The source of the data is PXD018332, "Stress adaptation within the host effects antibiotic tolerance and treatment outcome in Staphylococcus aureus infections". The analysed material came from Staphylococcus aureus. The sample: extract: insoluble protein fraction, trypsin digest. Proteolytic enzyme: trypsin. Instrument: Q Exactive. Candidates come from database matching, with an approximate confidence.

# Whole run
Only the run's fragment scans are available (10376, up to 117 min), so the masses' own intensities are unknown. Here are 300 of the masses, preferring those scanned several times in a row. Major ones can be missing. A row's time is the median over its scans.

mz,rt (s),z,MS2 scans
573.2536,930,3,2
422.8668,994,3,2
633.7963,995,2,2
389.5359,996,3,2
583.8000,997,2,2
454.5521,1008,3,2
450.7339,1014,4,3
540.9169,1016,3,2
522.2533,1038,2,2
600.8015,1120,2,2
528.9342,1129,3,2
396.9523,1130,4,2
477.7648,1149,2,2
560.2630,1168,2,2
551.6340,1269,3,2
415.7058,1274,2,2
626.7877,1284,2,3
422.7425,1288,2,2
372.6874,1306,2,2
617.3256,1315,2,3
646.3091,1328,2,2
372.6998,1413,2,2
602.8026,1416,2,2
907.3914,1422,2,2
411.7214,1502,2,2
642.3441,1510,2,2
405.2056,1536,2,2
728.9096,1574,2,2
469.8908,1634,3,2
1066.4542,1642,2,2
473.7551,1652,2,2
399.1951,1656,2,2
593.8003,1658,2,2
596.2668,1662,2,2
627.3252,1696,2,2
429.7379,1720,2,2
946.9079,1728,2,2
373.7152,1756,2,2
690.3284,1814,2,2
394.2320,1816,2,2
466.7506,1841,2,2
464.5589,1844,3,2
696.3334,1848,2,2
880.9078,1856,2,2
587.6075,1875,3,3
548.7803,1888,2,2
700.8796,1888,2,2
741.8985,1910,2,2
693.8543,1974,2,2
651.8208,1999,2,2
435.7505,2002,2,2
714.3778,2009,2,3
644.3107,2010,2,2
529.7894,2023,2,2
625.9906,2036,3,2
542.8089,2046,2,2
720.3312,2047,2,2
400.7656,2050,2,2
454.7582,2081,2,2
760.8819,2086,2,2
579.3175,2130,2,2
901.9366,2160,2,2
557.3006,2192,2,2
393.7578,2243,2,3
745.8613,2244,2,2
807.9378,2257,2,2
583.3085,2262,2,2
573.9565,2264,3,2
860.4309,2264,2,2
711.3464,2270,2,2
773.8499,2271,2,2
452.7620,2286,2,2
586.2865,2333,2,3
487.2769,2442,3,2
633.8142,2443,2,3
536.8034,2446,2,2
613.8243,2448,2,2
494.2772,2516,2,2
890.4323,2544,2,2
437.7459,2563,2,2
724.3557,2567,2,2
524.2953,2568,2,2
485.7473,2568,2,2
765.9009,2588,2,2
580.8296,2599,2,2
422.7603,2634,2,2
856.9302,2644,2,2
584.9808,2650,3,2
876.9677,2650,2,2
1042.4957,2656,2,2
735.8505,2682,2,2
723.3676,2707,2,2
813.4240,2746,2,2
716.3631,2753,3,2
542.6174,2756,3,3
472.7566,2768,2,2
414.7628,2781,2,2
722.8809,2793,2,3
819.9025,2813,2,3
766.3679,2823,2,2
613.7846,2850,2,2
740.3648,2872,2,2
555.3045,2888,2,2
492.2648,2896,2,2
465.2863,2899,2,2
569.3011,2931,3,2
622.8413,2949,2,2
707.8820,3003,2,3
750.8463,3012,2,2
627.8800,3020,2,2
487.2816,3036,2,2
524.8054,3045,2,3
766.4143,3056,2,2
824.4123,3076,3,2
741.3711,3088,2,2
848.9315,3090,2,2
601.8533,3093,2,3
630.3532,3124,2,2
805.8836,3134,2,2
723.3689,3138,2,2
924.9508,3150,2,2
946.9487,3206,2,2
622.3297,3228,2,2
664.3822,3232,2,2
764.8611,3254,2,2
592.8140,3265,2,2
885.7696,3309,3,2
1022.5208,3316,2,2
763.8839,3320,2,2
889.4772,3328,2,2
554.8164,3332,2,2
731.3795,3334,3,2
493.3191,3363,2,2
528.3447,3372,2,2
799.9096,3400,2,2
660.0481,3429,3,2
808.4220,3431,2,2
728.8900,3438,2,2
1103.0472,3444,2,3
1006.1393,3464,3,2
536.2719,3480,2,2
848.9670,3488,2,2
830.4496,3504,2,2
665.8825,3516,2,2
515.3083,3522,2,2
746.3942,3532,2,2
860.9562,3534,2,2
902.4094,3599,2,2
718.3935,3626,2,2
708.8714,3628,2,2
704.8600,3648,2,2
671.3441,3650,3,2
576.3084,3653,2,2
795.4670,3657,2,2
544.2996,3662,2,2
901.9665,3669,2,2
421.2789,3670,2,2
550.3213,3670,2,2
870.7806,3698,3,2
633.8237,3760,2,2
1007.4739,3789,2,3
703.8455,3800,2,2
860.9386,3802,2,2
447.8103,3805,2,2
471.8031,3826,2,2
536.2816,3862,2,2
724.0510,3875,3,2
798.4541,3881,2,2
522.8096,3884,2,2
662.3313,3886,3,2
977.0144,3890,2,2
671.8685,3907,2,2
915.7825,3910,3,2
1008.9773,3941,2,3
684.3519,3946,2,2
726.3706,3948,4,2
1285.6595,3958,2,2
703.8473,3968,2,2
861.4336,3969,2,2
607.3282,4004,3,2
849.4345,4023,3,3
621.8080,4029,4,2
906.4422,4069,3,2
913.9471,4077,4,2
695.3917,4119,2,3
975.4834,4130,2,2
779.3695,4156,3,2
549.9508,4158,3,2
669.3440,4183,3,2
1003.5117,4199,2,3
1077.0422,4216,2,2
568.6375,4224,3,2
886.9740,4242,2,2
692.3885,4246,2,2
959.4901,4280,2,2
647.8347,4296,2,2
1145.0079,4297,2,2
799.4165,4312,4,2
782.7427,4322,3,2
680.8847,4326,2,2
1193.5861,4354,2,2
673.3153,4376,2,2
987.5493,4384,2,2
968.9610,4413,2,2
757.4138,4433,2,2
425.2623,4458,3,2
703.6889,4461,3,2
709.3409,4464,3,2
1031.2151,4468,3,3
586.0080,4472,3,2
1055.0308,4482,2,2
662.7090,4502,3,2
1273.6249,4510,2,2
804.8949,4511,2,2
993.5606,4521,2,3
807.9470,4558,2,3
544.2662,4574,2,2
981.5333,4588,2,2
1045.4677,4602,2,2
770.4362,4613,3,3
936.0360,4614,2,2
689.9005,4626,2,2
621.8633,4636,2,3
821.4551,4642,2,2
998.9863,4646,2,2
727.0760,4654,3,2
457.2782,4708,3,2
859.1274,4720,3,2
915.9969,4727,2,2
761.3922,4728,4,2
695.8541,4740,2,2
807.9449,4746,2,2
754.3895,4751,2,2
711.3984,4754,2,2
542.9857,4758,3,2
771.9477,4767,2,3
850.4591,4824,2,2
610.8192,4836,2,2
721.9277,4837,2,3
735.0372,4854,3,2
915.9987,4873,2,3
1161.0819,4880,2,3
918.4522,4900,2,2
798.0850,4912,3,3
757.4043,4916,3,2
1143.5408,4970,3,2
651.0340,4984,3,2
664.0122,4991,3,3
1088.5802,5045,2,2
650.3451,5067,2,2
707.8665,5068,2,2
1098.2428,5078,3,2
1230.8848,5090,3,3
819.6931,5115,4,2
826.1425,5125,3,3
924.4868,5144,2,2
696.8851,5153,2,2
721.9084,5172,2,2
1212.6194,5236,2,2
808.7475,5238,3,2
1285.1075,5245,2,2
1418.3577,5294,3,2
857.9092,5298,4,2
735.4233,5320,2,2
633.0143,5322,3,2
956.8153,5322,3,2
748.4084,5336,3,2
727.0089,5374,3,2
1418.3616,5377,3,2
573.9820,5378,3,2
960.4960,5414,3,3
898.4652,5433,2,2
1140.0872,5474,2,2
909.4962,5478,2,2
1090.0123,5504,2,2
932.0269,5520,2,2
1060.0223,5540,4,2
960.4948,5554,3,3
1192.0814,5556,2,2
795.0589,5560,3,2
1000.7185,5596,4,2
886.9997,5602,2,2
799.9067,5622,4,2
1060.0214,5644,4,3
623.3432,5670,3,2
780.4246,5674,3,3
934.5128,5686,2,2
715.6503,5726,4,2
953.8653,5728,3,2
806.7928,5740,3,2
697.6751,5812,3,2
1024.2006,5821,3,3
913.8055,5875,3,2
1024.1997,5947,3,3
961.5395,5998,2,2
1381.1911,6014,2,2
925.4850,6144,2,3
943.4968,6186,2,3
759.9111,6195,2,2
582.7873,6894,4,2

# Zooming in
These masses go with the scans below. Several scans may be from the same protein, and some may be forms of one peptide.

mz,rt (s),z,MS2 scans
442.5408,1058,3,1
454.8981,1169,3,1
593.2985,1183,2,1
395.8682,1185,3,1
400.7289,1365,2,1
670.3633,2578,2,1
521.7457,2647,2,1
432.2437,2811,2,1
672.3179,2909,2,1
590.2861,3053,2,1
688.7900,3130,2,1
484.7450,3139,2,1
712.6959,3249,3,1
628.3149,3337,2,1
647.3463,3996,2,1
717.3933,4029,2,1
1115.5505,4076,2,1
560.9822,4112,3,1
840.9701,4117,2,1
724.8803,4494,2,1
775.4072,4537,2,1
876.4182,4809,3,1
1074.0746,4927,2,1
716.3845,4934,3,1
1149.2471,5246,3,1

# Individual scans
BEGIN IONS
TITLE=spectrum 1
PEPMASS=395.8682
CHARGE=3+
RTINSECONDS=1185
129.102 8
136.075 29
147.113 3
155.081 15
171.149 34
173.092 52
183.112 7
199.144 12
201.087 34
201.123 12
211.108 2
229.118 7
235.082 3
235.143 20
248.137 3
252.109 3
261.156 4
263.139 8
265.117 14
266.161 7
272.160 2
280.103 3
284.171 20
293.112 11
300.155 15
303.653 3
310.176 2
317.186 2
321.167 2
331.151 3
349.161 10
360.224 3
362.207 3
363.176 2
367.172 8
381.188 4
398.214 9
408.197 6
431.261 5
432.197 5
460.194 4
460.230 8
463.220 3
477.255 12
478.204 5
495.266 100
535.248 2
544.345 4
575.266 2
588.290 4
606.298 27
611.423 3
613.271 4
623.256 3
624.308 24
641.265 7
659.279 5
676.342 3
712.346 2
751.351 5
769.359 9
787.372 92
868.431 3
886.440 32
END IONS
Marked peaks:
| m/z | ion |
|---|---|
| 147.11 | y1 |
| 284.17 | y2 |
| 398.21 | y3 |
| 495.27 | y4 |
| 248.14 | y4^2+ |
| 624.31 | y5 |
| 787.37 | y6 |
| 886.44 | y7 |
| 201.09 | b2 |
| 300.16 | b3 |
| 129.10 | y1-H2O |
| 266.16 | y2-H2O |
| 381.19 | y3-NH3 |
| 477.26 | y4-H2O |
| 606.30 | y5-H2O |
| 303.65 | y5-H2O^2+ |
| 769.36 | y6-H2O |
| 868.43 | y7-H2O |
| 173.09 | a2 |
| 272.16 | a3 |
| 171.15 | internal VV-CO |
| 199.14 | internal VV |
| 201.12 | internal EV-CO |
| 211.11 | internal EV-H2O |
| 229.12 | internal EV |
| 235.14 | internal VY-CO |
| 252.11 | internal NH |
| 263.14 | internal VY |
| 265.12 | internal YE-CO |
| 293.11 | internal YE |
| 349.16 | internal PNH |
| 362.21 | internal VVY |
| 478.20 | internal EPNH |
| 136.08 | Imm-Y |
What it could be:
  AEVVYEPNHK [0.99]

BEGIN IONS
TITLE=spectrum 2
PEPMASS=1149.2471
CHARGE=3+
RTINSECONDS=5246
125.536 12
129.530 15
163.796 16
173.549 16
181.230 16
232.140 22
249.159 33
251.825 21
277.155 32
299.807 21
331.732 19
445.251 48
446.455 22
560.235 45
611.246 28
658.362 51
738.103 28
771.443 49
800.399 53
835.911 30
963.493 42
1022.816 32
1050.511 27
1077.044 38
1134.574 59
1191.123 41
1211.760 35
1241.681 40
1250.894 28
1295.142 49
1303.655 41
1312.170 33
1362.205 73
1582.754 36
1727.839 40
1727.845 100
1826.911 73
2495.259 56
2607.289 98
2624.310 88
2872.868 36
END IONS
Marked peaks:
| m/z | ion |
|---|---|
| 232.14 | y2 |
| 445.25 | y4 |
| 658.36 | y6 |
| 771.44 | y7 |
| 1241.68 | y11 |
| 800.40 | y14^2+ |
| 835.91 | y15^2+ |
| 1727.85 | y16 |
| 1826.91 | y17 |
| 963.49 | y18^2+ |
| 2495.26 | y23 |
| 1312.17 | y24^2+ |
| 277.16 | b2 |
| 1582.75 | y14-NH3 |
| 1303.66 | y24-NH3^2+ |
| 560.24 | b5-NH3 |
| 249.16 | a2 |
What it could be:
  IYADNFVQDLNNLVVGANEDGYHLINVNVGR [0.90]

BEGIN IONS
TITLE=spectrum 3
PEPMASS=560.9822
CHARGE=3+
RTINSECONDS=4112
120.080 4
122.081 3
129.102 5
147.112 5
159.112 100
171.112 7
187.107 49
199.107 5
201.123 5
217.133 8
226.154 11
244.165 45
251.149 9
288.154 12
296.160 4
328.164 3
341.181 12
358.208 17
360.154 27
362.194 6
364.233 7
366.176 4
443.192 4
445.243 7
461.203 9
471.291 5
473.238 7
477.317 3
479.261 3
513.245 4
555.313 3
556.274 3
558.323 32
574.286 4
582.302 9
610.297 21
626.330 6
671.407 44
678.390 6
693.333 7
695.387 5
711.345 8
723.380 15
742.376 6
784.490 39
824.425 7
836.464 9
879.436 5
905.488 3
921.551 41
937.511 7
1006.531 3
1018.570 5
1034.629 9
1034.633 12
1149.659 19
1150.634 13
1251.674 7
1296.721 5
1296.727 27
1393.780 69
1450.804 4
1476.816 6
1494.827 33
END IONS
Marked peaks:
| m/z | ion |
|---|---|
| 147.11 | y1 |
| 244.17 | y2 |
| 358.21 | y3 |
| 471.29 | y4 |
| 558.32 | y5 |
| 671.41 | y6 |
| 784.49 | y7 |
| 921.55 | y8 |
| 1034.63 | y9 |
| 1149.66 | y10 |
| 1296.73 | y11 |
| 1393.78 | y12 |
| 1494.83 | y13 |
| 187.11 | b2 |
| 288.15 | b3 |
| 129.10 | y1-H2O |
| 226.15 | y2-H2O |
| 341.18 | y3-NH3 |
| 1476.82 | y13-H2O |
| 742.38 | b7-H2O |
| 879.44 | b8-H2O |
| 159.11 | a2 |
| 171.11 | internal TP-CO |
| 199.11 | internal TP |
| 201.12 | internal VT |
| 251.15 | internal LH |
| 360.15 | internal PFD |
| 364.23 | internal LHL |
| 366.18 | internal DLH |
| 445.24 | internal VTPF |
| 461.20 | internal TPFD |
| 473.24 | internal PFDL |
| 477.32 | internal LHLI |
| 479.26 | internal DLHL |
| 513.25 | internal FDLH |
| 610.30 | internal PFDLH |
| 723.38 | internal PFDLHL |
| 120.08 | Imm-F |
What it could be:
  SVTPFDLHLISINPK [0.99]

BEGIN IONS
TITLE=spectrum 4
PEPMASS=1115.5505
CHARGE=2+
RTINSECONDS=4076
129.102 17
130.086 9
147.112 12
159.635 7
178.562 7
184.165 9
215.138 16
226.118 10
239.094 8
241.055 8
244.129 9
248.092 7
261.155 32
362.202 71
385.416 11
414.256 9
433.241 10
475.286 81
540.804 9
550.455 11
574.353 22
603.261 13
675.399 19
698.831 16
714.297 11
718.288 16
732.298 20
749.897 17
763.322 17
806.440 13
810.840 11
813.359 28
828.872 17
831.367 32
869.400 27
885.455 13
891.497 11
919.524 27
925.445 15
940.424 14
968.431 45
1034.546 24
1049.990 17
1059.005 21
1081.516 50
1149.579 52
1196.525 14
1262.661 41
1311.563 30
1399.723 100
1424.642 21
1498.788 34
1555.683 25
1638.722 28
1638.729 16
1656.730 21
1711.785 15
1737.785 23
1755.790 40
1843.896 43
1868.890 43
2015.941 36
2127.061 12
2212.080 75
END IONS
Marked peaks:
| m/z | ion |
|---|---|
| 147.11 | y1 |
| 261.16 | y2 |
| 362.20 | y3 |
| 475.29 | y4 |
| 574.35 | y5 |
| 675.40 | y6 |
| 806.44 | y7 |
| 919.52 | y8 |
| 1034.55 | y9 |
| 1149.58 | y10 |
| 1262.66 | y11 |
| 1399.72 | y12 |
| 1498.79 | y13 |
| 749.90 | y13^2+ |
| 1843.90 | y16 |
| 2015.94 | y18 |
| 1059.01 | y19^2+ |
| 215.14 | b2 |
| 603.26 | b6 |
| 732.30 | b7 |
| 831.37 | b8 |
| 968.43 | b9 |
| 1081.52 | b10 |
| 1196.53 | b11 |
| 1311.56 | b12 |
| 1424.64 | b13 |
| 1555.68 | b14 |
| 1656.73 | b15 |
| 828.87 | b15^2+ |
| 1755.79 | b16 |
| 1868.89 | b17 |
| 129.10 | y1-H2O |
| 130.09 | y1-NH3 |
| 244.13 | y2-NH3 |
| 1049.99 | y19-H2O^2+ |
| 714.30 | b7-H2O |
| 813.36 | b8-H2O |
| 1638.73 | b15-H2O |
| 1737.79 | b16-H2O |
| 869.40 | b16-H2O^2+ |
What it could be:
  LTGDSEEVHIDDLMTVITNK [0.99]

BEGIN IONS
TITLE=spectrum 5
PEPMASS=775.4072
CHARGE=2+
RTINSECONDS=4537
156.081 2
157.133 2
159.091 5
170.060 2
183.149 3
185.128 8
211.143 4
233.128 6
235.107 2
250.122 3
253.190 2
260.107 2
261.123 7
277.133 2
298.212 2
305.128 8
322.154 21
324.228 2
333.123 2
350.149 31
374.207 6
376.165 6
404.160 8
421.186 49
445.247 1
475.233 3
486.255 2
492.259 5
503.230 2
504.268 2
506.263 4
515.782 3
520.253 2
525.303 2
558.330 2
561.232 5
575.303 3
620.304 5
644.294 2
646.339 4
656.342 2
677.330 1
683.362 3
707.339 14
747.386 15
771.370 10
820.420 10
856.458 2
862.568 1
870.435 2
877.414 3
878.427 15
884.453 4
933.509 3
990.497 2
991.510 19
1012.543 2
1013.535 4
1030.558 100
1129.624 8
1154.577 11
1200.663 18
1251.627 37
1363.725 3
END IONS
Marked peaks:
| m/z | ion |
|---|---|
| 506.26 | y4 |
| 620.30 | y5 |
| 707.34 | y6 |
| 820.42 | y7 |
| 933.51 | y8 |
| 1030.56 | y9 |
| 515.78 | y9^2+ |
| 1129.62 | y10 |
| 1200.66 | y11 |
| 1363.73 | y12 |
| 350.15 | b2 |
| 421.19 | b3 |
| 520.25 | b4 |
| 1012.54 | y9-H2O |
| 1013.54 | y9-NH3 |
| 322.15 | a2 |
| 492.26 | a4 |
| 183.15 | internal PI-CO |
| 211.14 | internal PI |
| 235.11 | internal YA |
| 324.23 | internal PII |
| 333.12 | internal SNM |
| 525.30 | internal PIISN |
| 656.34 | internal PIISNM |
| 159.09 | Imm-W |
What it could be:
  WYAVPIISNMDLK [0.99]

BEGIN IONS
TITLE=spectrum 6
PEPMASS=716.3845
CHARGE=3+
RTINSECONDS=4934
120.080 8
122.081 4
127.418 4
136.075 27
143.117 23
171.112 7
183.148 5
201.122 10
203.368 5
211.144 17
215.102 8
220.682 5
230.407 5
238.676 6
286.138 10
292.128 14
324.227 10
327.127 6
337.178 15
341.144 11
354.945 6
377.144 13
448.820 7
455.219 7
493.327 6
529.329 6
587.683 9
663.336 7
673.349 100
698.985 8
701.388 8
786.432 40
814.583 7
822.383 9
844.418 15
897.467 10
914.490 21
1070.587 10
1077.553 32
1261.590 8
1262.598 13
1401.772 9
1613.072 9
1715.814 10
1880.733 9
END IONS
Marked peaks:
| m/z | ion |
|---|---|
| 673.35 | y6 |
| 337.18 | y6^2+ |
| 786.43 | y7 |
| 914.49 | y8 |
| 1077.55 | y9 |
| 844.42 | b8 |
| 1070.59 | b10 |
| 897.47 | y8-NH3 |
| 183.15 | internal LP-CO |
| 211.14 | internal LP |
| 215.10 | internal DV |
| 292.13 | internal YQ |
| 324.23 | internal LPL |
| 341.14 | internal PNE |
| 377.14 | internal NFD |
| 120.08 | Imm-F |
| 136.08 | Imm-Y |
What it could be:
  GTNFDVLPLIYQLPNESVK [0.90]

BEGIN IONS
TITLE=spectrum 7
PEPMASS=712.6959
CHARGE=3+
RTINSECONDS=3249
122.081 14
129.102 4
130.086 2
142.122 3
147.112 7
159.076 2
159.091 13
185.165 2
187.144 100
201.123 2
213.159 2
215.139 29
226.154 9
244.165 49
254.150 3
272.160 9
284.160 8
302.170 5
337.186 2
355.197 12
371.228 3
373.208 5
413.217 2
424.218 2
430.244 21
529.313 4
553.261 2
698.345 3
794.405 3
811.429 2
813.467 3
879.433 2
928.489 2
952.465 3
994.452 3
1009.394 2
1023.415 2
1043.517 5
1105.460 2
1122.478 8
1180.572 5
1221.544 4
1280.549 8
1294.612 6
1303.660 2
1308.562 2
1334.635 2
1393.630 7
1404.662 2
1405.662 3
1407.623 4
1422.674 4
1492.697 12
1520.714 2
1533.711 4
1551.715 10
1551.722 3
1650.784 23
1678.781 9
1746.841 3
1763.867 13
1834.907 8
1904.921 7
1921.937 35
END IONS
Marked peaks:
| m/z | ion |
|---|---|
| 147.11 | y1 |
| 244.17 | y2 |
| 430.24 | y3 |
| 529.31 | y4 |
| 813.47 | y7 |
| 928.49 | y8 |
| 1043.52 | y9 |
| 1180.57 | y10 |
| 1294.61 | y11 |
| 1422.67 | y12 |
| 1551.72 | y13 |
| 1650.78 | y14 |
| 1763.87 | y15 |
| 1834.91 | y16 |
| 1921.94 | y17 |
| 215.14 | b2 |
| 302.17 | b3 |
| 373.21 | b4 |
| 129.10 | y1-H2O |
| 130.09 | y1-NH3 |
| 226.15 | y2-H2O |
| 413.22 | y3-NH3 |
| 1404.66 | y12-H2O |
| 1533.71 | y13-H2O |
| 1746.84 | y15-NH3 |
| 1904.92 | y17-NH3 |
| 952.47 | y17-H2O^2+ |
| 284.16 | b3-H2O |
| 355.20 | b4-H2O |
| 187.14 | a2 |
| 159.08 | internal SA |
| 185.17 | internal IV-CO |
| 201.12 | internal LS |
| 213.16 | internal IV |
| 254.15 | internal LSA-H2O |
| 272.16 | internal LSA |
| 371.23 | internal SAIV |
| 159.09 | Imm-W |
| 1405.66 | y12-H2O M+1 |
What it could be:
  TLSAIVEQNHDDNGIVWPK [0.99]

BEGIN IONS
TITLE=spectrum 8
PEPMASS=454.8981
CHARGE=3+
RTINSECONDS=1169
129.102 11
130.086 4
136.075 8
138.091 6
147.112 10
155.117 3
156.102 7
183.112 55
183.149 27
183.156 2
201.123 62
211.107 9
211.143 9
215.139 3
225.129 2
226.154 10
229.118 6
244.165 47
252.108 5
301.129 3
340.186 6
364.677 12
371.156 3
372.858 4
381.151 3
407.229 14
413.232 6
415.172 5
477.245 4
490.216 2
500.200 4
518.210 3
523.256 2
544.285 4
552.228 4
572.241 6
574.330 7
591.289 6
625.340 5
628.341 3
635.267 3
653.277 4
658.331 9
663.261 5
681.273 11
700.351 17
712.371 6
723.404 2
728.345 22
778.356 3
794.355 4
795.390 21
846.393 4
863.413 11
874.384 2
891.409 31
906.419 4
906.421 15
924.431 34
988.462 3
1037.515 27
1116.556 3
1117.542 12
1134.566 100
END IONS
Marked peaks:
| m/z | ion |
|---|---|
| 147.11 | y1 |
| 244.17 | y2 |
| 407.23 | y3 |
| 544.29 | y4 |
| 658.33 | y5 |
| 795.39 | y6 |
| 924.43 | y7 |
| 1037.52 | y8 |
| 1134.57 | y9 |
| 229.12 | b2 |
| 129.10 | y1-H2O |
| 130.09 | y1-NH3 |
| 226.15 | y2-H2O |
| 778.36 | y6-NH3 |
| 906.42 | y7-H2O |
| 1116.56 | y9-H2O |
| 1117.54 | y9-NH3 |
| 211.11 | b2-H2O |
| 201.12 | a2 |
| 183.15 | internal PI-CO |
| 211.14 | internal PI |
| 252.11 | internal HN |
| 301.13 | internal HY |
| 340.19 | internal PIE |
| 381.15 | internal EHN |
| 415.17 | internal NHY |
| 477.25 | internal PIEH |
| 518.21 | internal EHNH |
| 552.23 | internal HNHY |
| 591.29 | internal PIEHN |
| 728.35 | internal PIEHNH |
| 136.08 | Imm-Y |
What it could be:
  EVPIEHNHYPK [0.99]

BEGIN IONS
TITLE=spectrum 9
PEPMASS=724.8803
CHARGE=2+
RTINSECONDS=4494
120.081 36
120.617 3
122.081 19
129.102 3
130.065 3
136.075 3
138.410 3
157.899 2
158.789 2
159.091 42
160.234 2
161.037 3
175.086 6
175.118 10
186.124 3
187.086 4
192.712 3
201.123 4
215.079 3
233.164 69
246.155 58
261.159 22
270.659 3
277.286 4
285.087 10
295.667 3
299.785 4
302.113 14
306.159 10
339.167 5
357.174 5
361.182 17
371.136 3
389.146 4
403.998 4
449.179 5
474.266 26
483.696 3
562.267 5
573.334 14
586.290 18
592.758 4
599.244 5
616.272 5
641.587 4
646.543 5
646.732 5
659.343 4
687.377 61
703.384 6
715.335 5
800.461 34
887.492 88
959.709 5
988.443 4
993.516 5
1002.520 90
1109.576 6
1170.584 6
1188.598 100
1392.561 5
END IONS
Marked peaks:
| m/z | ion |
|---|---|
| 175.12 | y1 |
| 246.16 | y2 |
| 361.18 | y3 |
| 474.27 | y4 |
| 573.33 | y5 |
| 687.38 | y6 |
| 800.46 | y7 |
| 887.49 | y8 |
| 1002.52 | y9 |
| 1188.60 | y10 |
| 261.16 | b2 |
| 562.27 | b4 |
| 1170.58 | y10-H2O |
| 586.29 | y10-NH3^2+ |
| 233.16 | a2 |
| 201.12 | internal SL |
| 302.11 | internal WD |
| 371.14 | internal WDS-H2O |
| 389.15 | internal WDS |
| 449.18 | internal FWD |
| 120.08 | Imm-F |
| 159.09 | Imm-W |
What it could be:
  LFWDSLNVIDAR [0.99]

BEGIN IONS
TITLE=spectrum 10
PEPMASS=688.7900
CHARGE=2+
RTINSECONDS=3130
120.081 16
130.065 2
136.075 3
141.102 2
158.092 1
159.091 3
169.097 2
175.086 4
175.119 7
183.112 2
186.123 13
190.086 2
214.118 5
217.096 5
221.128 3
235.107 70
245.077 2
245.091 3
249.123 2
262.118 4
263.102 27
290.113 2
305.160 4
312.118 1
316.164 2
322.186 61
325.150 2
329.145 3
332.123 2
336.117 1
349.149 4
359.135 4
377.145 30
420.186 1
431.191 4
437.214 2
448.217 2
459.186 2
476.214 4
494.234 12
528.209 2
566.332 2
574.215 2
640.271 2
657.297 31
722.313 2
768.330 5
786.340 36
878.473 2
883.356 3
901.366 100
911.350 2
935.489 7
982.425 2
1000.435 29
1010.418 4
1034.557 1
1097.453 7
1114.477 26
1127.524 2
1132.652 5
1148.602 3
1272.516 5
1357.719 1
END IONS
Marked peaks:
| m/z | ion |
|---|---|
| 175.12 | y1 |
| 322.19 | y2 |
| 437.21 | y3 |
| 494.23 | y4 |
| 657.30 | y5 |
| 786.34 | y6 |
| 901.37 | y7 |
| 1000.44 | y8 |
| 1114.48 | y9 |
| 263.10 | b2 |
| 377.15 | b3 |
| 476.21 | b4 |
| 158.09 | y1-NH3 |
| 305.16 | y2-NH3 |
| 420.19 | y3-NH3 |
| 640.27 | y5-NH3 |
| 768.33 | y6-H2O |
| 982.43 | y8-H2O |
| 1097.45 | y9-NH3 |
| 245.09 | b2-H2O |
| 359.14 | b3-H2O |
| 459.19 | b4-NH3 |
| 574.22 | b5-NH3 |
| 235.11 | a2 |
| 349.15 | a3 |
| 448.22 | a4 |
| 186.12 | internal NV-CO |
| 214.12 | internal NV |
| 245.08 | internal DE |
| 262.12 | internal FN |
| 329.15 | internal NVD |
| 336.12 | internal YGD |
| 120.08 | Imm-F |
| 136.08 | Imm-Y |
What it could be:
  DFNVDEYGDFR [0.99]

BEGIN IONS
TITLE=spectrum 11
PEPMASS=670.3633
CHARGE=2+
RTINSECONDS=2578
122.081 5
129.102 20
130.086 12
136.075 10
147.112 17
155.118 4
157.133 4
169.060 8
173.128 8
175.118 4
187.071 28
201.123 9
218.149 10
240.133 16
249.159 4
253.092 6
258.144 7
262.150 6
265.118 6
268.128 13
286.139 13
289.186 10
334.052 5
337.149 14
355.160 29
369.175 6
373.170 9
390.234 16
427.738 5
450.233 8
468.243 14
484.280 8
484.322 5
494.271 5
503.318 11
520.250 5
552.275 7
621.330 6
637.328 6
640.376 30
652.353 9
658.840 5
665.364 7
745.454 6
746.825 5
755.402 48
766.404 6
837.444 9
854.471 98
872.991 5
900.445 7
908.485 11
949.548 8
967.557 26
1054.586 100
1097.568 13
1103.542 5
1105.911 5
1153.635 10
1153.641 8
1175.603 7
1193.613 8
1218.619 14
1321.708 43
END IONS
Marked peaks:
| m/z | ion |
|---|---|
| 147.11 | y1 |
| 218.15 | y2 |
| 289.19 | y3 |
| 390.23 | y4 |
| 503.32 | y5 |
| 640.38 | y6 |
| 755.40 | y7 |
| 854.47 | y8 |
| 427.74 | y8^2+ |
| 967.56 | y9 |
| 484.28 | y9^2+ |
| 1054.59 | y10 |
| 187.07 | b2 |
| 286.14 | b3 |
| 373.17 | b4 |
| 1193.61 | b12 |
| 129.10 | y1-H2O |
| 130.09 | y1-NH3 |
| 201.12 | y2-NH3 |
| 837.44 | y8-NH3 |
| 949.55 | y9-H2O |
| 169.06 | b2-H2O |
| 268.13 | b3-H2O |
| 355.16 | b4-H2O |
| 468.24 | b5-H2O |
| 1175.60 | b12-H2O |
| 258.14 | a3 |
| 253.09 | internal DH |
What it could be:
  EGVSIVDHLTAAK [0.99]

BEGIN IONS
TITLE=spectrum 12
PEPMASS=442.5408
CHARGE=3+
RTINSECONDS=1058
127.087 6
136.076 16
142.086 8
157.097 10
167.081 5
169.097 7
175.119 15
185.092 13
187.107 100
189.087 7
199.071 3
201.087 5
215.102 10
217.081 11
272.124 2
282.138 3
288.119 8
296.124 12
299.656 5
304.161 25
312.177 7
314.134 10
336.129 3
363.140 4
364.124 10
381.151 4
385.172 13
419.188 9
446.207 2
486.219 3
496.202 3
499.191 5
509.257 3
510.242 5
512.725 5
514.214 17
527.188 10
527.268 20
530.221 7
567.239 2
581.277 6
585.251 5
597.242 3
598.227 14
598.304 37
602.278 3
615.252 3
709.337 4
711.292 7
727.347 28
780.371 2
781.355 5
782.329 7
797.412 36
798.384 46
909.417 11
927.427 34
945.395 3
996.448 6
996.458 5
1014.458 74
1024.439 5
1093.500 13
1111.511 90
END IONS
Marked peaks:
| m/z | ion |
|---|---|
| 175.12 | y1 |
| 312.18 | y2 |
| 527.27 | y4 |
| 598.30 | y5 |
| 299.66 | y5^2+ |
| 727.35 | y6 |
| 798.38 | y7 |
| 927.43 | y8 |
| 1014.46 | y9 |
| 1111.51 | y10 |
| 215.10 | b2 |
| 509.26 | y4-H2O |
| 510.24 | y4-NH3 |
| 581.28 | y5-NH3 |
| 709.34 | y6-H2O |
| 780.37 | y7-H2O |
| 781.36 | y7-NH3 |
| 909.42 | y8-H2O |
| 996.45 | y9-H2O |
| 1093.50 | y10-H2O |
| 187.11 | a2 |
| 157.10 | internal PS-CO |
| 167.08 | internal PS-H2O |
| 185.09 | internal PS |
| 189.09 | internal SE-CO |
| 199.07 | internal SE-H2O |
| 201.09 | internal EA |
| 217.08 | internal SE |
| 272.12 | internal AEA |
| 288.12 | internal SEA |
| 296.12 | internal PSE-H2O |
| 314.13 | internal PSE |
| 385.17 | internal PSEA |
| 514.21 | internal PSEAE |
| 585.25 | internal PSEAEA |
What it could be:
  DVPSEAEAQSHR [0.99]
Likely also present: QDHYAYEDER, 3+, precursor 442.52. Ions: y2 304.16, b3 381.15, y3 419.19, b5 615.25, y5 711.29, y6 782.33, y7 945.40

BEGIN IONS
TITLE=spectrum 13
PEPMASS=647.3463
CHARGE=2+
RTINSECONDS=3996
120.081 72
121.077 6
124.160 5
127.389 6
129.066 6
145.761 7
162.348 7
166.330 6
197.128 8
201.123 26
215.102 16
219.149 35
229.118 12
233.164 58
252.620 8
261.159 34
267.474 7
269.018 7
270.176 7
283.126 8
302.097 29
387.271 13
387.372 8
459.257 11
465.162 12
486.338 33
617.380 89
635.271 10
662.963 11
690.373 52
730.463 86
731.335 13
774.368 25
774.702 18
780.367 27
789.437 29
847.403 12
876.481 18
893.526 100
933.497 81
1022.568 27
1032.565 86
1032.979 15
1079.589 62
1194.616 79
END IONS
Marked peaks:
| m/z | ion |
|---|---|
| 387.27 | y3 |
| 486.34 | y4 |
| 617.38 | y5 |
| 730.46 | y6 |
| 893.53 | y7 |
| 1022.57 | y8 |
| 1079.59 | y9 |
| 1194.62 | y10 |
| 215.10 | b2 |
| 302.10 | internal DGE |
| 465.16 | internal DGEY |
What it could be:
  VDGEYIMVLVR [0.99]

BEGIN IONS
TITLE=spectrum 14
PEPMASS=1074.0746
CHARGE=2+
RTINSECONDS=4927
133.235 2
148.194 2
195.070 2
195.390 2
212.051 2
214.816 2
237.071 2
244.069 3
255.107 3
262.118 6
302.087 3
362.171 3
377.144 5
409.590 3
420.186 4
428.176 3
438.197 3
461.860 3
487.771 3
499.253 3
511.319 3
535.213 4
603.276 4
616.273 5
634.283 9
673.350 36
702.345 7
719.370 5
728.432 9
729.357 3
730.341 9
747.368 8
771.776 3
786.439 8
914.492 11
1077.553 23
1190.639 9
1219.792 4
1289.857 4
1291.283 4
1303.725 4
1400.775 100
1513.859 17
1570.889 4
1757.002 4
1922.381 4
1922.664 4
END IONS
The same neutral mass as scan 6, in a different charge state and at about the same time. Shared peaks include that scan's y6, y7, y8 and y9.
Marked peaks:
| m/z | ion |
|---|---|
| 673.35 | y6 |
| 786.44 | y7 |
| 914.49 | y8 |
| 1077.55 | y9 |
| 1190.64 | y10 |
| 1303.73 | y11 |
| 1400.78 | y12 |
| 1513.86 | y13 |
| 420.19 | b4 |
| 535.21 | b5 |
| 634.28 | b6 |
| 747.37 | b7 |
| 255.11 | b3-H2O |
| 616.27 | b6-H2O |
| 729.36 | b7-H2O |
| 730.34 | b7-NH3 |
| 719.37 | a7 |
| 262.12 | internal NF |
| 362.17 | internal FDV |
| 377.14 | internal NFD |
| 428.18 | internal PNES |
| 728.43 | internal PLIYQL |
What it could be:
  GTNFDVLPLIYQLPNESVK [0.99]

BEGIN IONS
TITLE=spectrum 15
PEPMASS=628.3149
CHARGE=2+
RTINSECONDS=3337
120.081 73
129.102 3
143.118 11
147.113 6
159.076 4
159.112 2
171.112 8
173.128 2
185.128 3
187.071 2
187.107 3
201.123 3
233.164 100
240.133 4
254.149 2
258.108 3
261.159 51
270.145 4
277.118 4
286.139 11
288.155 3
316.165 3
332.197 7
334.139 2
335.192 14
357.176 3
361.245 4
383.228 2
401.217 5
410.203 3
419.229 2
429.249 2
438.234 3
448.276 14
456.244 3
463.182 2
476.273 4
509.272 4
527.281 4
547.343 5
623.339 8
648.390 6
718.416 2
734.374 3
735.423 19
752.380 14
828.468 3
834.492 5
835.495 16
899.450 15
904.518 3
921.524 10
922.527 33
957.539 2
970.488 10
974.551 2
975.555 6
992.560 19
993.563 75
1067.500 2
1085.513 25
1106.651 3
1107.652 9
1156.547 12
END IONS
Marked peaks:
| m/z | ion |
|---|---|
| 147.11 | y1 |
| 361.25 | y3 |
| 476.27 | y4 |
| 623.34 | y5 |
| 752.38 | y6 |
| 899.45 | y7 |
| 970.49 | y8 |
| 1085.51 | y9 |
| 1156.55 | y10 |
| 171.11 | b2 |
| 286.14 | b3 |
| 357.18 | b4 |
| 129.10 | y1-H2O |
| 734.37 | y6-H2O |
| 1067.50 | y9-H2O |
| 143.12 | a2 |
| 258.11 | internal ADA |
| 334.14 | internal DAF |
| 463.18 | internal DAFE |
| 120.08 | Imm-F |
What it could be:
  VADAFEFDTLK [0.99]

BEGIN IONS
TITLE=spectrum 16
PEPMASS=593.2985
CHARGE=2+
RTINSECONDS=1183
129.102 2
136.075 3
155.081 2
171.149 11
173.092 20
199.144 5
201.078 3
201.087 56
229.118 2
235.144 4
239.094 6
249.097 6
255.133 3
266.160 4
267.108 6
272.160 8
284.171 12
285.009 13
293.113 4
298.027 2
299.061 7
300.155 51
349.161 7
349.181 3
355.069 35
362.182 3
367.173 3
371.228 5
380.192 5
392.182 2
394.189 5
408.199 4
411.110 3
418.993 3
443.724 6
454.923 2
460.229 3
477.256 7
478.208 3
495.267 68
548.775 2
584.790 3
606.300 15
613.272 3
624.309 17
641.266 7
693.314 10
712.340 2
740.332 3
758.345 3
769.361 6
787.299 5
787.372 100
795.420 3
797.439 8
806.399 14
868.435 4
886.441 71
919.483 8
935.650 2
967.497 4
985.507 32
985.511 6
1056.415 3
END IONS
The same neutral mass as scan 1, in a different charge state and at about the same time. The peaks in common include that scan's b2, b3, y2, y4, y5, y6 and y7.
Marked peaks:
| m/z | ion |
|---|---|
| 284.17 | y2 |
| 495.27 | y4 |
| 624.31 | y5 |
| 787.37 | y6 |
| 394.19 | y6^2+ |
| 886.44 | y7 |
| 443.72 | y7^2+ |
| 985.51 | y8 |
| 201.09 | b2 |
| 300.16 | b3 |
| 129.10 | y1-H2O |
| 266.16 | y2-H2O |
| 477.26 | y4-H2O |
| 606.30 | y5-H2O |
| 769.36 | y6-H2O |
| 868.44 | y7-H2O |
| 967.50 | y8-H2O |
| 548.78 | y9-H2O^2+ |
| 173.09 | a2 |
| 272.16 | a3 |
| 584.79 | p-NH3^2+ |
| 171.15 | internal VV-CO |
| 199.14 | internal VV |
| 229.12 | internal EV |
| 293.11 | internal YE |
| 349.16 | internal PNH |
| 392.18 | internal VYE |
| 136.08 | Imm-Y |
What it could be:
  AEVVYEPNHK [0.99]

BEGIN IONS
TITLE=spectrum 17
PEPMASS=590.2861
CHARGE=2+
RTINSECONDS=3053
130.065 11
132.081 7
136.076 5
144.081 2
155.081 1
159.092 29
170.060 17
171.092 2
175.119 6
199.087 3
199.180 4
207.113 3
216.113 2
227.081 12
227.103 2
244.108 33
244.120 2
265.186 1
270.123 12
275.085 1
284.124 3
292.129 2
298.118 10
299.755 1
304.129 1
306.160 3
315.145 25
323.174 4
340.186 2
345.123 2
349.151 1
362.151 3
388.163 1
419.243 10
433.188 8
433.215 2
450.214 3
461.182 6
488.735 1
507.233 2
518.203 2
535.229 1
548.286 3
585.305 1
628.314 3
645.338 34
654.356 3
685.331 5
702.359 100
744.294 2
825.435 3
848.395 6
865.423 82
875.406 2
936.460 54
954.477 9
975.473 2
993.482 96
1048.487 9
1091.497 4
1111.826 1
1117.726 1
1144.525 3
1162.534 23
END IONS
Marked peaks:
| m/z | ion |
|---|---|
| 175.12 | y1 |
| 306.16 | y2 |
| 419.24 | y3 |
| 548.29 | y4 |
| 645.34 | y5 |
| 323.17 | y5^2+ |
| 702.36 | y6 |
| 865.42 | y7 |
| 433.22 | y7^2+ |
| 936.46 | y8 |
| 993.48 | y9 |
| 244.11 | b2 |
| 315.15 | b3 |
| 535.23 | b5 |
| 628.31 | y5-NH3 |
| 685.33 | y6-NH3 |
| 848.40 | y7-NH3 |
| 975.47 | y9-H2O |
| 488.74 | y9-NH3^2+ |
| 216.11 | a2 |
| 507.23 | a5 |
| 155.08 | internal GP |
| 227.10 | internal PE |
| 284.12 | internal GPE |
| 292.13 | internal GAY |
| 340.19 | internal PEL |
| 349.15 | internal GAYG |
| 136.08 | Imm-Y |
| 159.09 | Imm-W |
What it could be:
  WGAYGPELMR [0.99]

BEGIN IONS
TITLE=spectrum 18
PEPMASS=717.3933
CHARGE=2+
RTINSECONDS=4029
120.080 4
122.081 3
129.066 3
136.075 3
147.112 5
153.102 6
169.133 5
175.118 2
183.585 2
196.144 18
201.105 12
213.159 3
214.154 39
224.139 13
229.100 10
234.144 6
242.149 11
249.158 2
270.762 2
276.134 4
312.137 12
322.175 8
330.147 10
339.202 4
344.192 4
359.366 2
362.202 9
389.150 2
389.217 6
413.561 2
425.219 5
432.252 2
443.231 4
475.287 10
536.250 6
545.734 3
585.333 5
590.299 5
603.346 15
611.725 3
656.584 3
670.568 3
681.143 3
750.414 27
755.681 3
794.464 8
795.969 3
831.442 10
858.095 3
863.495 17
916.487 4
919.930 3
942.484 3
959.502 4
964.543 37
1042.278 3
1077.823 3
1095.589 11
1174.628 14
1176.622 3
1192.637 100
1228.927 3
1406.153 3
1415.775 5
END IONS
Marked peaks:
| m/z | ion |
|---|---|
| 147.11 | y1 |
| 234.14 | y2 |
| 362.20 | y3 |
| 475.29 | y4 |
| 603.35 | y5 |
| 750.41 | y6 |
| 863.50 | y7 |
| 432.25 | y7^2+ |
| 964.54 | y8 |
| 1095.59 | y9 |
| 1192.64 | y10 |
| 242.15 | b2 |
| 339.20 | b3 |
| 831.44 | b7 |
| 959.50 | b8 |
| 344.19 | y3-H2O |
| 585.33 | y5-H2O |
| 1174.63 | y10-H2O |
| 224.14 | b2-H2O |
| 322.18 | b3-NH3 |
| 214.15 | a2 |
| 201.11 | internal PM-CO |
| 229.10 | internal PM |
| 276.13 | internal FQ |
| 312.14 | internal PMT-H2O |
| 330.15 | internal PMT |
| 389.22 | internal LFQ |
| 443.23 | internal LPMT |
| 590.30 | internal PMTLF |
| 120.08 | Imm-F |
What it could be:
  QLPMTLFQIQSK [0.99]

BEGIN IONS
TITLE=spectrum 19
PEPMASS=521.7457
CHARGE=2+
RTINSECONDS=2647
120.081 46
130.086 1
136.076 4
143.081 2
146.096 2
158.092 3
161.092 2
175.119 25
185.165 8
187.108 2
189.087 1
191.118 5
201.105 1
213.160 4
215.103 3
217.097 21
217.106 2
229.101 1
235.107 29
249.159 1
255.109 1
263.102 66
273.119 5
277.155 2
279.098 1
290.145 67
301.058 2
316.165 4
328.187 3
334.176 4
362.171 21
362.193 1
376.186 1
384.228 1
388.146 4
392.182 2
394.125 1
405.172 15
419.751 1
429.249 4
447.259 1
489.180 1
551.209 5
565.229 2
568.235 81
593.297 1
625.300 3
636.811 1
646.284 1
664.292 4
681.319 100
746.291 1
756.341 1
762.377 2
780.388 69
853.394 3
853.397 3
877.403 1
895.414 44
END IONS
Marked peaks:
| m/z | ion |
|---|---|
| 175.12 | y1 |
| 290.15 | y2 |
| 405.17 | y3 |
| 568.24 | y4 |
| 681.32 | y5 |
| 780.39 | y6 |
| 895.41 | y7 |
| 263.10 | b2 |
| 362.17 | b3 |
| 158.09 | y1-NH3 |
| 273.12 | y2-NH3 |
| 388.15 | y3-NH3 |
| 551.21 | y4-NH3 |
| 664.29 | y5-NH3 |
| 762.38 | y6-H2O |
| 877.40 | y7-H2O |
| 235.11 | a2 |
| 334.18 | a3 |
| 185.17 | internal VL-CO |
| 187.11 | internal DV-CO |
| 213.16 | internal VL |
| 215.10 | internal DV |
| 249.16 | internal LY-CO |
| 277.16 | internal LY |
| 279.10 | internal YD |
| 328.19 | internal DVL |
| 392.18 | internal LYD |
| 394.13 | internal YDD |
| 120.08 | Imm-F |
| 136.08 | Imm-Y |
What it could be:
  FDVLYDDR [0.99]

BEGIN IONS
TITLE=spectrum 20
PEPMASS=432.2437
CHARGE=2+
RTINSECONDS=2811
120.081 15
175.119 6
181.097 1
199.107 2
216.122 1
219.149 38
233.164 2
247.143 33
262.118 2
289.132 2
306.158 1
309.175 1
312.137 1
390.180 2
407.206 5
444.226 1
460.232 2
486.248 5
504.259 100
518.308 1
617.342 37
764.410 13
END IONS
Marked peaks:
| m/z | ion |
|---|---|
| 175.12 | y1 |
| 306.16 | y2 |
| 407.21 | y3 |
| 504.26 | y4 |
| 617.34 | y5 |
| 309.18 | y5^2+ |
| 764.41 | y6 |
| 247.14 | b2 |
| 289.13 | y2-NH3 |
| 390.18 | y3-NH3 |
| 486.25 | y4-H2O |
| 219.15 | a2 |
| 181.10 | internal PT-H2O |
| 199.11 | internal PT |
| 120.08 | Imm-F |
What it could be:
  VFIPTMR [0.99]

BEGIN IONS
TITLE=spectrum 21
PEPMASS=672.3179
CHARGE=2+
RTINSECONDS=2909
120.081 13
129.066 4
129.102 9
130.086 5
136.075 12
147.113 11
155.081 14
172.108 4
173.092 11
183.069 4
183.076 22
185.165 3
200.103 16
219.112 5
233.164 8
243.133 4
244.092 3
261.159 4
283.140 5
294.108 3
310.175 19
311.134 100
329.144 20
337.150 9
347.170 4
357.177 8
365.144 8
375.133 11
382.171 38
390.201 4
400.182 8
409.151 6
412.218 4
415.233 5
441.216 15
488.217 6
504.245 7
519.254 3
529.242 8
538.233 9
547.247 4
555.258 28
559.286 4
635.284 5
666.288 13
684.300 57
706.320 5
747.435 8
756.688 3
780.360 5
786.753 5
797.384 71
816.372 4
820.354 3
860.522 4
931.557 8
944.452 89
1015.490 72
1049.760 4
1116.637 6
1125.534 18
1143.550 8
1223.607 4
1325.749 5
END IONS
Marked peaks:
| m/z | ion |
|---|---|
| 147.11 | y1 |
| 310.18 | y2 |
| 441.22 | y3 |
| 555.26 | y4 |
| 684.30 | y5 |
| 797.38 | y6 |
| 944.45 | y7 |
| 1015.49 | y8 |
| 1143.55 | y9 |
| 329.14 | b3 |
| 400.18 | b4 |
| 547.25 | b5 |
| 129.10 | y1-H2O |
| 130.09 | y1-NH3 |
| 538.23 | y4-NH3 |
| 666.29 | y5-H2O |
| 780.36 | y6-NH3 |
| 1125.53 | y9-H2O |
| 183.08 | b2-H2O |
| 311.13 | b3-H2O |
| 382.17 | b4-H2O |
| 529.24 | b5-H2O |
| 173.09 | a2 |
| 519.25 | a5 |
| 172.11 | internal AQ-CO |
| 200.10 | internal AQ |
| 219.11 | internal AF |
| 233.16 | internal FI-CO |
| 243.13 | internal IE |
| 244.09 | internal EN |
| 261.16 | internal FI |
| 347.17 | internal QAF |
| 357.18 | internal IEN |
| 375.13 | internal ENM |
| 390.20 | internal FIE |
| 409.15 | internal NMY |
| 488.22 | internal IENM |
| 504.25 | internal FIEN |
| 120.08 | Imm-F |
| 136.08 | Imm-Y |
What it could be:
  EAQAFIENMYK [0.99]

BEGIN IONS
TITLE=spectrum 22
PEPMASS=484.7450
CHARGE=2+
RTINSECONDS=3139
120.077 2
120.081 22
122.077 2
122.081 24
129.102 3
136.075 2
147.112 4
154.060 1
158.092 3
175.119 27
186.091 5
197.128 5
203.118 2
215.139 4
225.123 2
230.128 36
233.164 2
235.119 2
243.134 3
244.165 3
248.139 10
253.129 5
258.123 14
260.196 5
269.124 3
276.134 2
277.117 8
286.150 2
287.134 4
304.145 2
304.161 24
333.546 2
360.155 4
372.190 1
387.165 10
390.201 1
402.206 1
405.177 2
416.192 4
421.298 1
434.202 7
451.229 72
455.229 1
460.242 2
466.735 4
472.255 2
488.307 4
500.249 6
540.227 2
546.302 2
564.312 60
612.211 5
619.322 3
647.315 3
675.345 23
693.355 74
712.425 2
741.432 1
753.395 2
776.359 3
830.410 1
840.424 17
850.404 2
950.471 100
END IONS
Marked peaks:
| m/z | ion |
|---|---|
| 175.12 | y1 |
| 304.16 | y2 |
| 451.23 | y3 |
| 564.31 | y4 |
| 693.36 | y5 |
| 840.42 | y6 |
| 276.13 | b2 |
| 405.18 | b3 |
| 158.09 | y1-NH3 |
| 286.15 | y2-H2O |
| 287.13 | y2-NH3 |
| 434.20 | y3-NH3 |
| 546.30 | y4-H2O |
| 675.35 | y5-H2O |
| 258.12 | b2-H2O |
| 387.17 | b3-H2O |
| 500.25 | b4-H2O |
| 647.32 | b5-H2O |
| 776.36 | b6-H2O |
| 248.14 | a2 |
| 215.14 | internal EL-CO |
| 225.12 | internal EL-H2O |
| 243.13 | internal EL |
| 277.12 | internal FE |
| 372.19 | internal FEL-H2O |
| 390.20 | internal FEL |
| 120.08 | Imm-F |
What it could be:
  QFELFER [0.99]

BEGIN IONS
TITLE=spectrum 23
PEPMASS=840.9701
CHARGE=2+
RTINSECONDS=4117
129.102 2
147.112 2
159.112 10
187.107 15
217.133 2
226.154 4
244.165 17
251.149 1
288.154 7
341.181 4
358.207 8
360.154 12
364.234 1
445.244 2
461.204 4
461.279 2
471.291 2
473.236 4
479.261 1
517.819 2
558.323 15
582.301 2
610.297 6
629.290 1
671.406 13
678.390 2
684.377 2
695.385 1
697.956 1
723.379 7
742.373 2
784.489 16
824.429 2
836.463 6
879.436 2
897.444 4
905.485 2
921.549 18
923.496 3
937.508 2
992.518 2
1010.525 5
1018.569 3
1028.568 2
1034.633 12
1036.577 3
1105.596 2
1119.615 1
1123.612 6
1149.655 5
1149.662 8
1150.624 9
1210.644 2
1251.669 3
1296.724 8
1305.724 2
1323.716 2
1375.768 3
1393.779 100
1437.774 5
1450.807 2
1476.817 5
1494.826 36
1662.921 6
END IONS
The same neutral mass as scan 3, at another charge and at about the same time. Recurring here: that scan's y6, y7, y8, y9, y10, y11, y12 and y13.
Marked peaks:
| m/z | ion |
|---|---|
| 147.11 | y1 |
| 244.17 | y2 |
| 358.21 | y3 |
| 471.29 | y4 |
| 558.32 | y5 |
| 671.41 | y6 |
| 784.49 | y7 |
| 921.55 | y8 |
| 461.28 | y8^2+ |
| 1034.63 | y9 |
| 517.82 | y9^2+ |
| 1149.66 | y10 |
| 1296.72 | y11 |
| 1393.78 | y12 |
| 1494.83 | y13 |
| 187.11 | b2 |
| 288.15 | b3 |
| 897.44 | b8 |
| 1010.53 | b9 |
| 1123.61 | b10 |
| 1210.64 | b11 |
| 1323.72 | b12 |
| 1437.77 | b13 |
| 129.10 | y1-H2O |
| 226.15 | y2-H2O |
| 341.18 | y3-NH3 |
| 1375.77 | y12-H2O |
| 1476.82 | y13-H2O |
| 629.29 | b6-H2O |
| 742.37 | b7-H2O |
| 879.44 | b8-H2O |
| 992.52 | b9-H2O |
| 1105.60 | b10-H2O |
| 1305.72 | b12-H2O |
| 159.11 | a2 |
| 251.15 | internal LH |
| 360.15 | internal PFD |
| 364.23 | internal LHL |
| 445.24 | internal VTPF |
| 461.20 | internal TPFD |
| 473.24 | internal PFDL |
| 479.26 | internal DLHL |
| 610.30 | internal PFDLH |
| 723.38 | internal PFDLHL |
What it could be:
  SVTPFDLHLISINPK [0.99]

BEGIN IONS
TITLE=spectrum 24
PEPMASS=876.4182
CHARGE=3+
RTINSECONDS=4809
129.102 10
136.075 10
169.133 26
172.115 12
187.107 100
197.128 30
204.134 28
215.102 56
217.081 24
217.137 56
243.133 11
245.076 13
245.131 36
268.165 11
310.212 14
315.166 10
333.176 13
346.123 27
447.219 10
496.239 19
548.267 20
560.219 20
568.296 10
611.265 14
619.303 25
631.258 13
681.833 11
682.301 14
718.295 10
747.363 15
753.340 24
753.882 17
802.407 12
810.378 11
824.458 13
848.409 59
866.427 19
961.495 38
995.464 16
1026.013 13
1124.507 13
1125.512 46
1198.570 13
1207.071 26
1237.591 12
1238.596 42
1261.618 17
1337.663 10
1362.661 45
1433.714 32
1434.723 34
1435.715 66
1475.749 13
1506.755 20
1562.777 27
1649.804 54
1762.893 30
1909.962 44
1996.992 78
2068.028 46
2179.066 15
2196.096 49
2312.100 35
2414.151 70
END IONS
Marked peaks:
| m/z | ion |
|---|---|
| 204.13 | y2 |
| 333.18 | y3 |
| 447.22 | y4 |
| 548.27 | y5 |
| 619.30 | y6 |
| 747.36 | y7 |
| 848.41 | y8 |
| 961.50 | y9 |
| 1261.62 | y11 |
| 1362.66 | y12 |
| 681.83 | y12^2+ |
| 1475.75 | y13 |
| 1562.78 | y14 |
| 1649.80 | y15 |
| 1762.89 | y16 |
| 1909.96 | y17 |
| 1996.99 | y18 |
| 2068.03 | y19 |
| 2312.10 | y21 |
| 1207.07 | y22^2+ |
| 215.10 | b2 |
| 560.22 | b5 |
| 631.26 | b6 |
| 129.10 | y1-H2O |
| 315.17 | y3-H2O |
| 1026.01 | y19-NH3^2+ |
| 2179.07 | y20-H2O |
| 1198.57 | y22-NH3^2+ |
| 187.11 | a2 |
| 217.08 | internal TD |
| 245.08 | internal DE |
| 346.12 | internal TDE |
| 136.08 | Imm-Y |
What it could be:
  DVTDEASFLSSITYHITQATNEGK [0.99]
Likely also present: MIAPVLEELAADYEGK, 2+, precursor 874.94. Ions: b2 245.13, y4 496.24, y5 611.27, y6 682.30, y7 753.34, y8 866.43, y9 995.46, y10 1124.51, y11 1237.59, y13 1433.71

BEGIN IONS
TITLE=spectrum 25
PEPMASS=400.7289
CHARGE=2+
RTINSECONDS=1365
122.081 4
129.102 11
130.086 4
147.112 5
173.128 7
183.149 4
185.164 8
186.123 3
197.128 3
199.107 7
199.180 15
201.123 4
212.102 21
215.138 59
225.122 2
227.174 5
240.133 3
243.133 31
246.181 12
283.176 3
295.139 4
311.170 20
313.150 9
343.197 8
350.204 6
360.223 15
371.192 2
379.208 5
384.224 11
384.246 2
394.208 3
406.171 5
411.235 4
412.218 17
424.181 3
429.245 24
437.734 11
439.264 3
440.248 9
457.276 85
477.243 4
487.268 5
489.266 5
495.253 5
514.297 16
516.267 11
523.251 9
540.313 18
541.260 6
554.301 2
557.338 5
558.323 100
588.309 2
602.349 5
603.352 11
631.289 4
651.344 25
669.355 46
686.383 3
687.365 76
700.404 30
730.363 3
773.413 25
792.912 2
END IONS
Marked peaks:
| m/z | ion |
|---|---|
| 147.11 | y1 |
| 246.18 | y2 |
| 360.22 | y3 |
| 457.28 | y4 |
| 558.32 | y5 |
| 687.37 | y6 |
| 243.13 | b2 |
| 129.10 | y1-H2O |
| 130.09 | y1-NH3 |
| 343.20 | y3-NH3 |
| 439.26 | y4-H2O |
| 440.25 | y4-NH3 |
| 540.31 | y5-H2O |
| 669.36 | y6-H2O |
| 225.12 | b2-H2O |
| 215.14 | a2 |
| 199.11 | internal TP |
| 212.10 | internal PN |
| 295.14 | internal TPN-H2O |
| 311.17 | internal PNV |
| 313.15 | internal TPN |
| 412.22 | internal TPNV |
What it could be:
  IETPNVK [0.99]

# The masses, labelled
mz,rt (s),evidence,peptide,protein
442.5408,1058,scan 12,DVPSEAEAQSHR,proS
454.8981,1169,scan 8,EVPIEHNHYPK,nos
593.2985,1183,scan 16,AEVVYEPNHK,proS
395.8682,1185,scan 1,AEVVYEPNHK,proS
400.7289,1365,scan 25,IETPNVK,proS
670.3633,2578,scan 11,EGVSIVDHLTAAK,nos
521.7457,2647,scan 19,FDVLYDDR,proS
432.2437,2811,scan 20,VFIPTMR,proS
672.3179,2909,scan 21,EAQAFIENMYK,nos
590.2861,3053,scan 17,WGAYGPELMR,proS
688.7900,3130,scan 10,DFNVDEYGDFR,proS
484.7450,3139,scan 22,QFELFER,nos
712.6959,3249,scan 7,TLSAIVEQNHDDNGIVWPK,proS
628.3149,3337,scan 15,VADAFEFDTLK,nos
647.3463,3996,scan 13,VDGEYIMVLVR,proS
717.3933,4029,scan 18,QLPMTLFQIQSK,proS
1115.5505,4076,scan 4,LTGDSEEVHIDDLMTVITNK,proS
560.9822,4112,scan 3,SVTPFDLHLISINPK,proS
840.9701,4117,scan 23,SVTPFDLHLISINPK,proS
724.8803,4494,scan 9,LFWDSLNVIDAR,nos
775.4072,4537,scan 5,WYAVPIISNMDLK,nos
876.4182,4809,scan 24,DVTDEASFLSSITYHITQATNEGK,nos
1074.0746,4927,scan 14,GTNFDVLPLIYQLPNESVK,nos
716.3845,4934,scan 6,GTNFDVLPLIYQLPNESVK,nos
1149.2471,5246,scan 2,IYADNFVQDLNNLVVGANEDGYHLINVNVGR,proS

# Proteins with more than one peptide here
- Scans 1, 2, 3, 4, 7, 10, 12, 13, 16, 17, 18, 19, 20, 23 and 25: 13 peptides of Proline--tRNA ligase (proS, Q99UK9). These scans cover residues 6-24, 86-95, 127-138, 236-245, 255-261, 285-295, 343-384, 447-480, 499-506 and 543-562 of its 567 residues.
- Scans 5, 6, 8, 9, 11, 14, 15, 21, 22 and 24: 9 peptides of Nitric oxide synthase oxygenase (nos, P0A004). These scans cover residues 5-15, 66-101, 152-170, 181-191, 199-211, 248-258 and 282-301 of its 358 residues.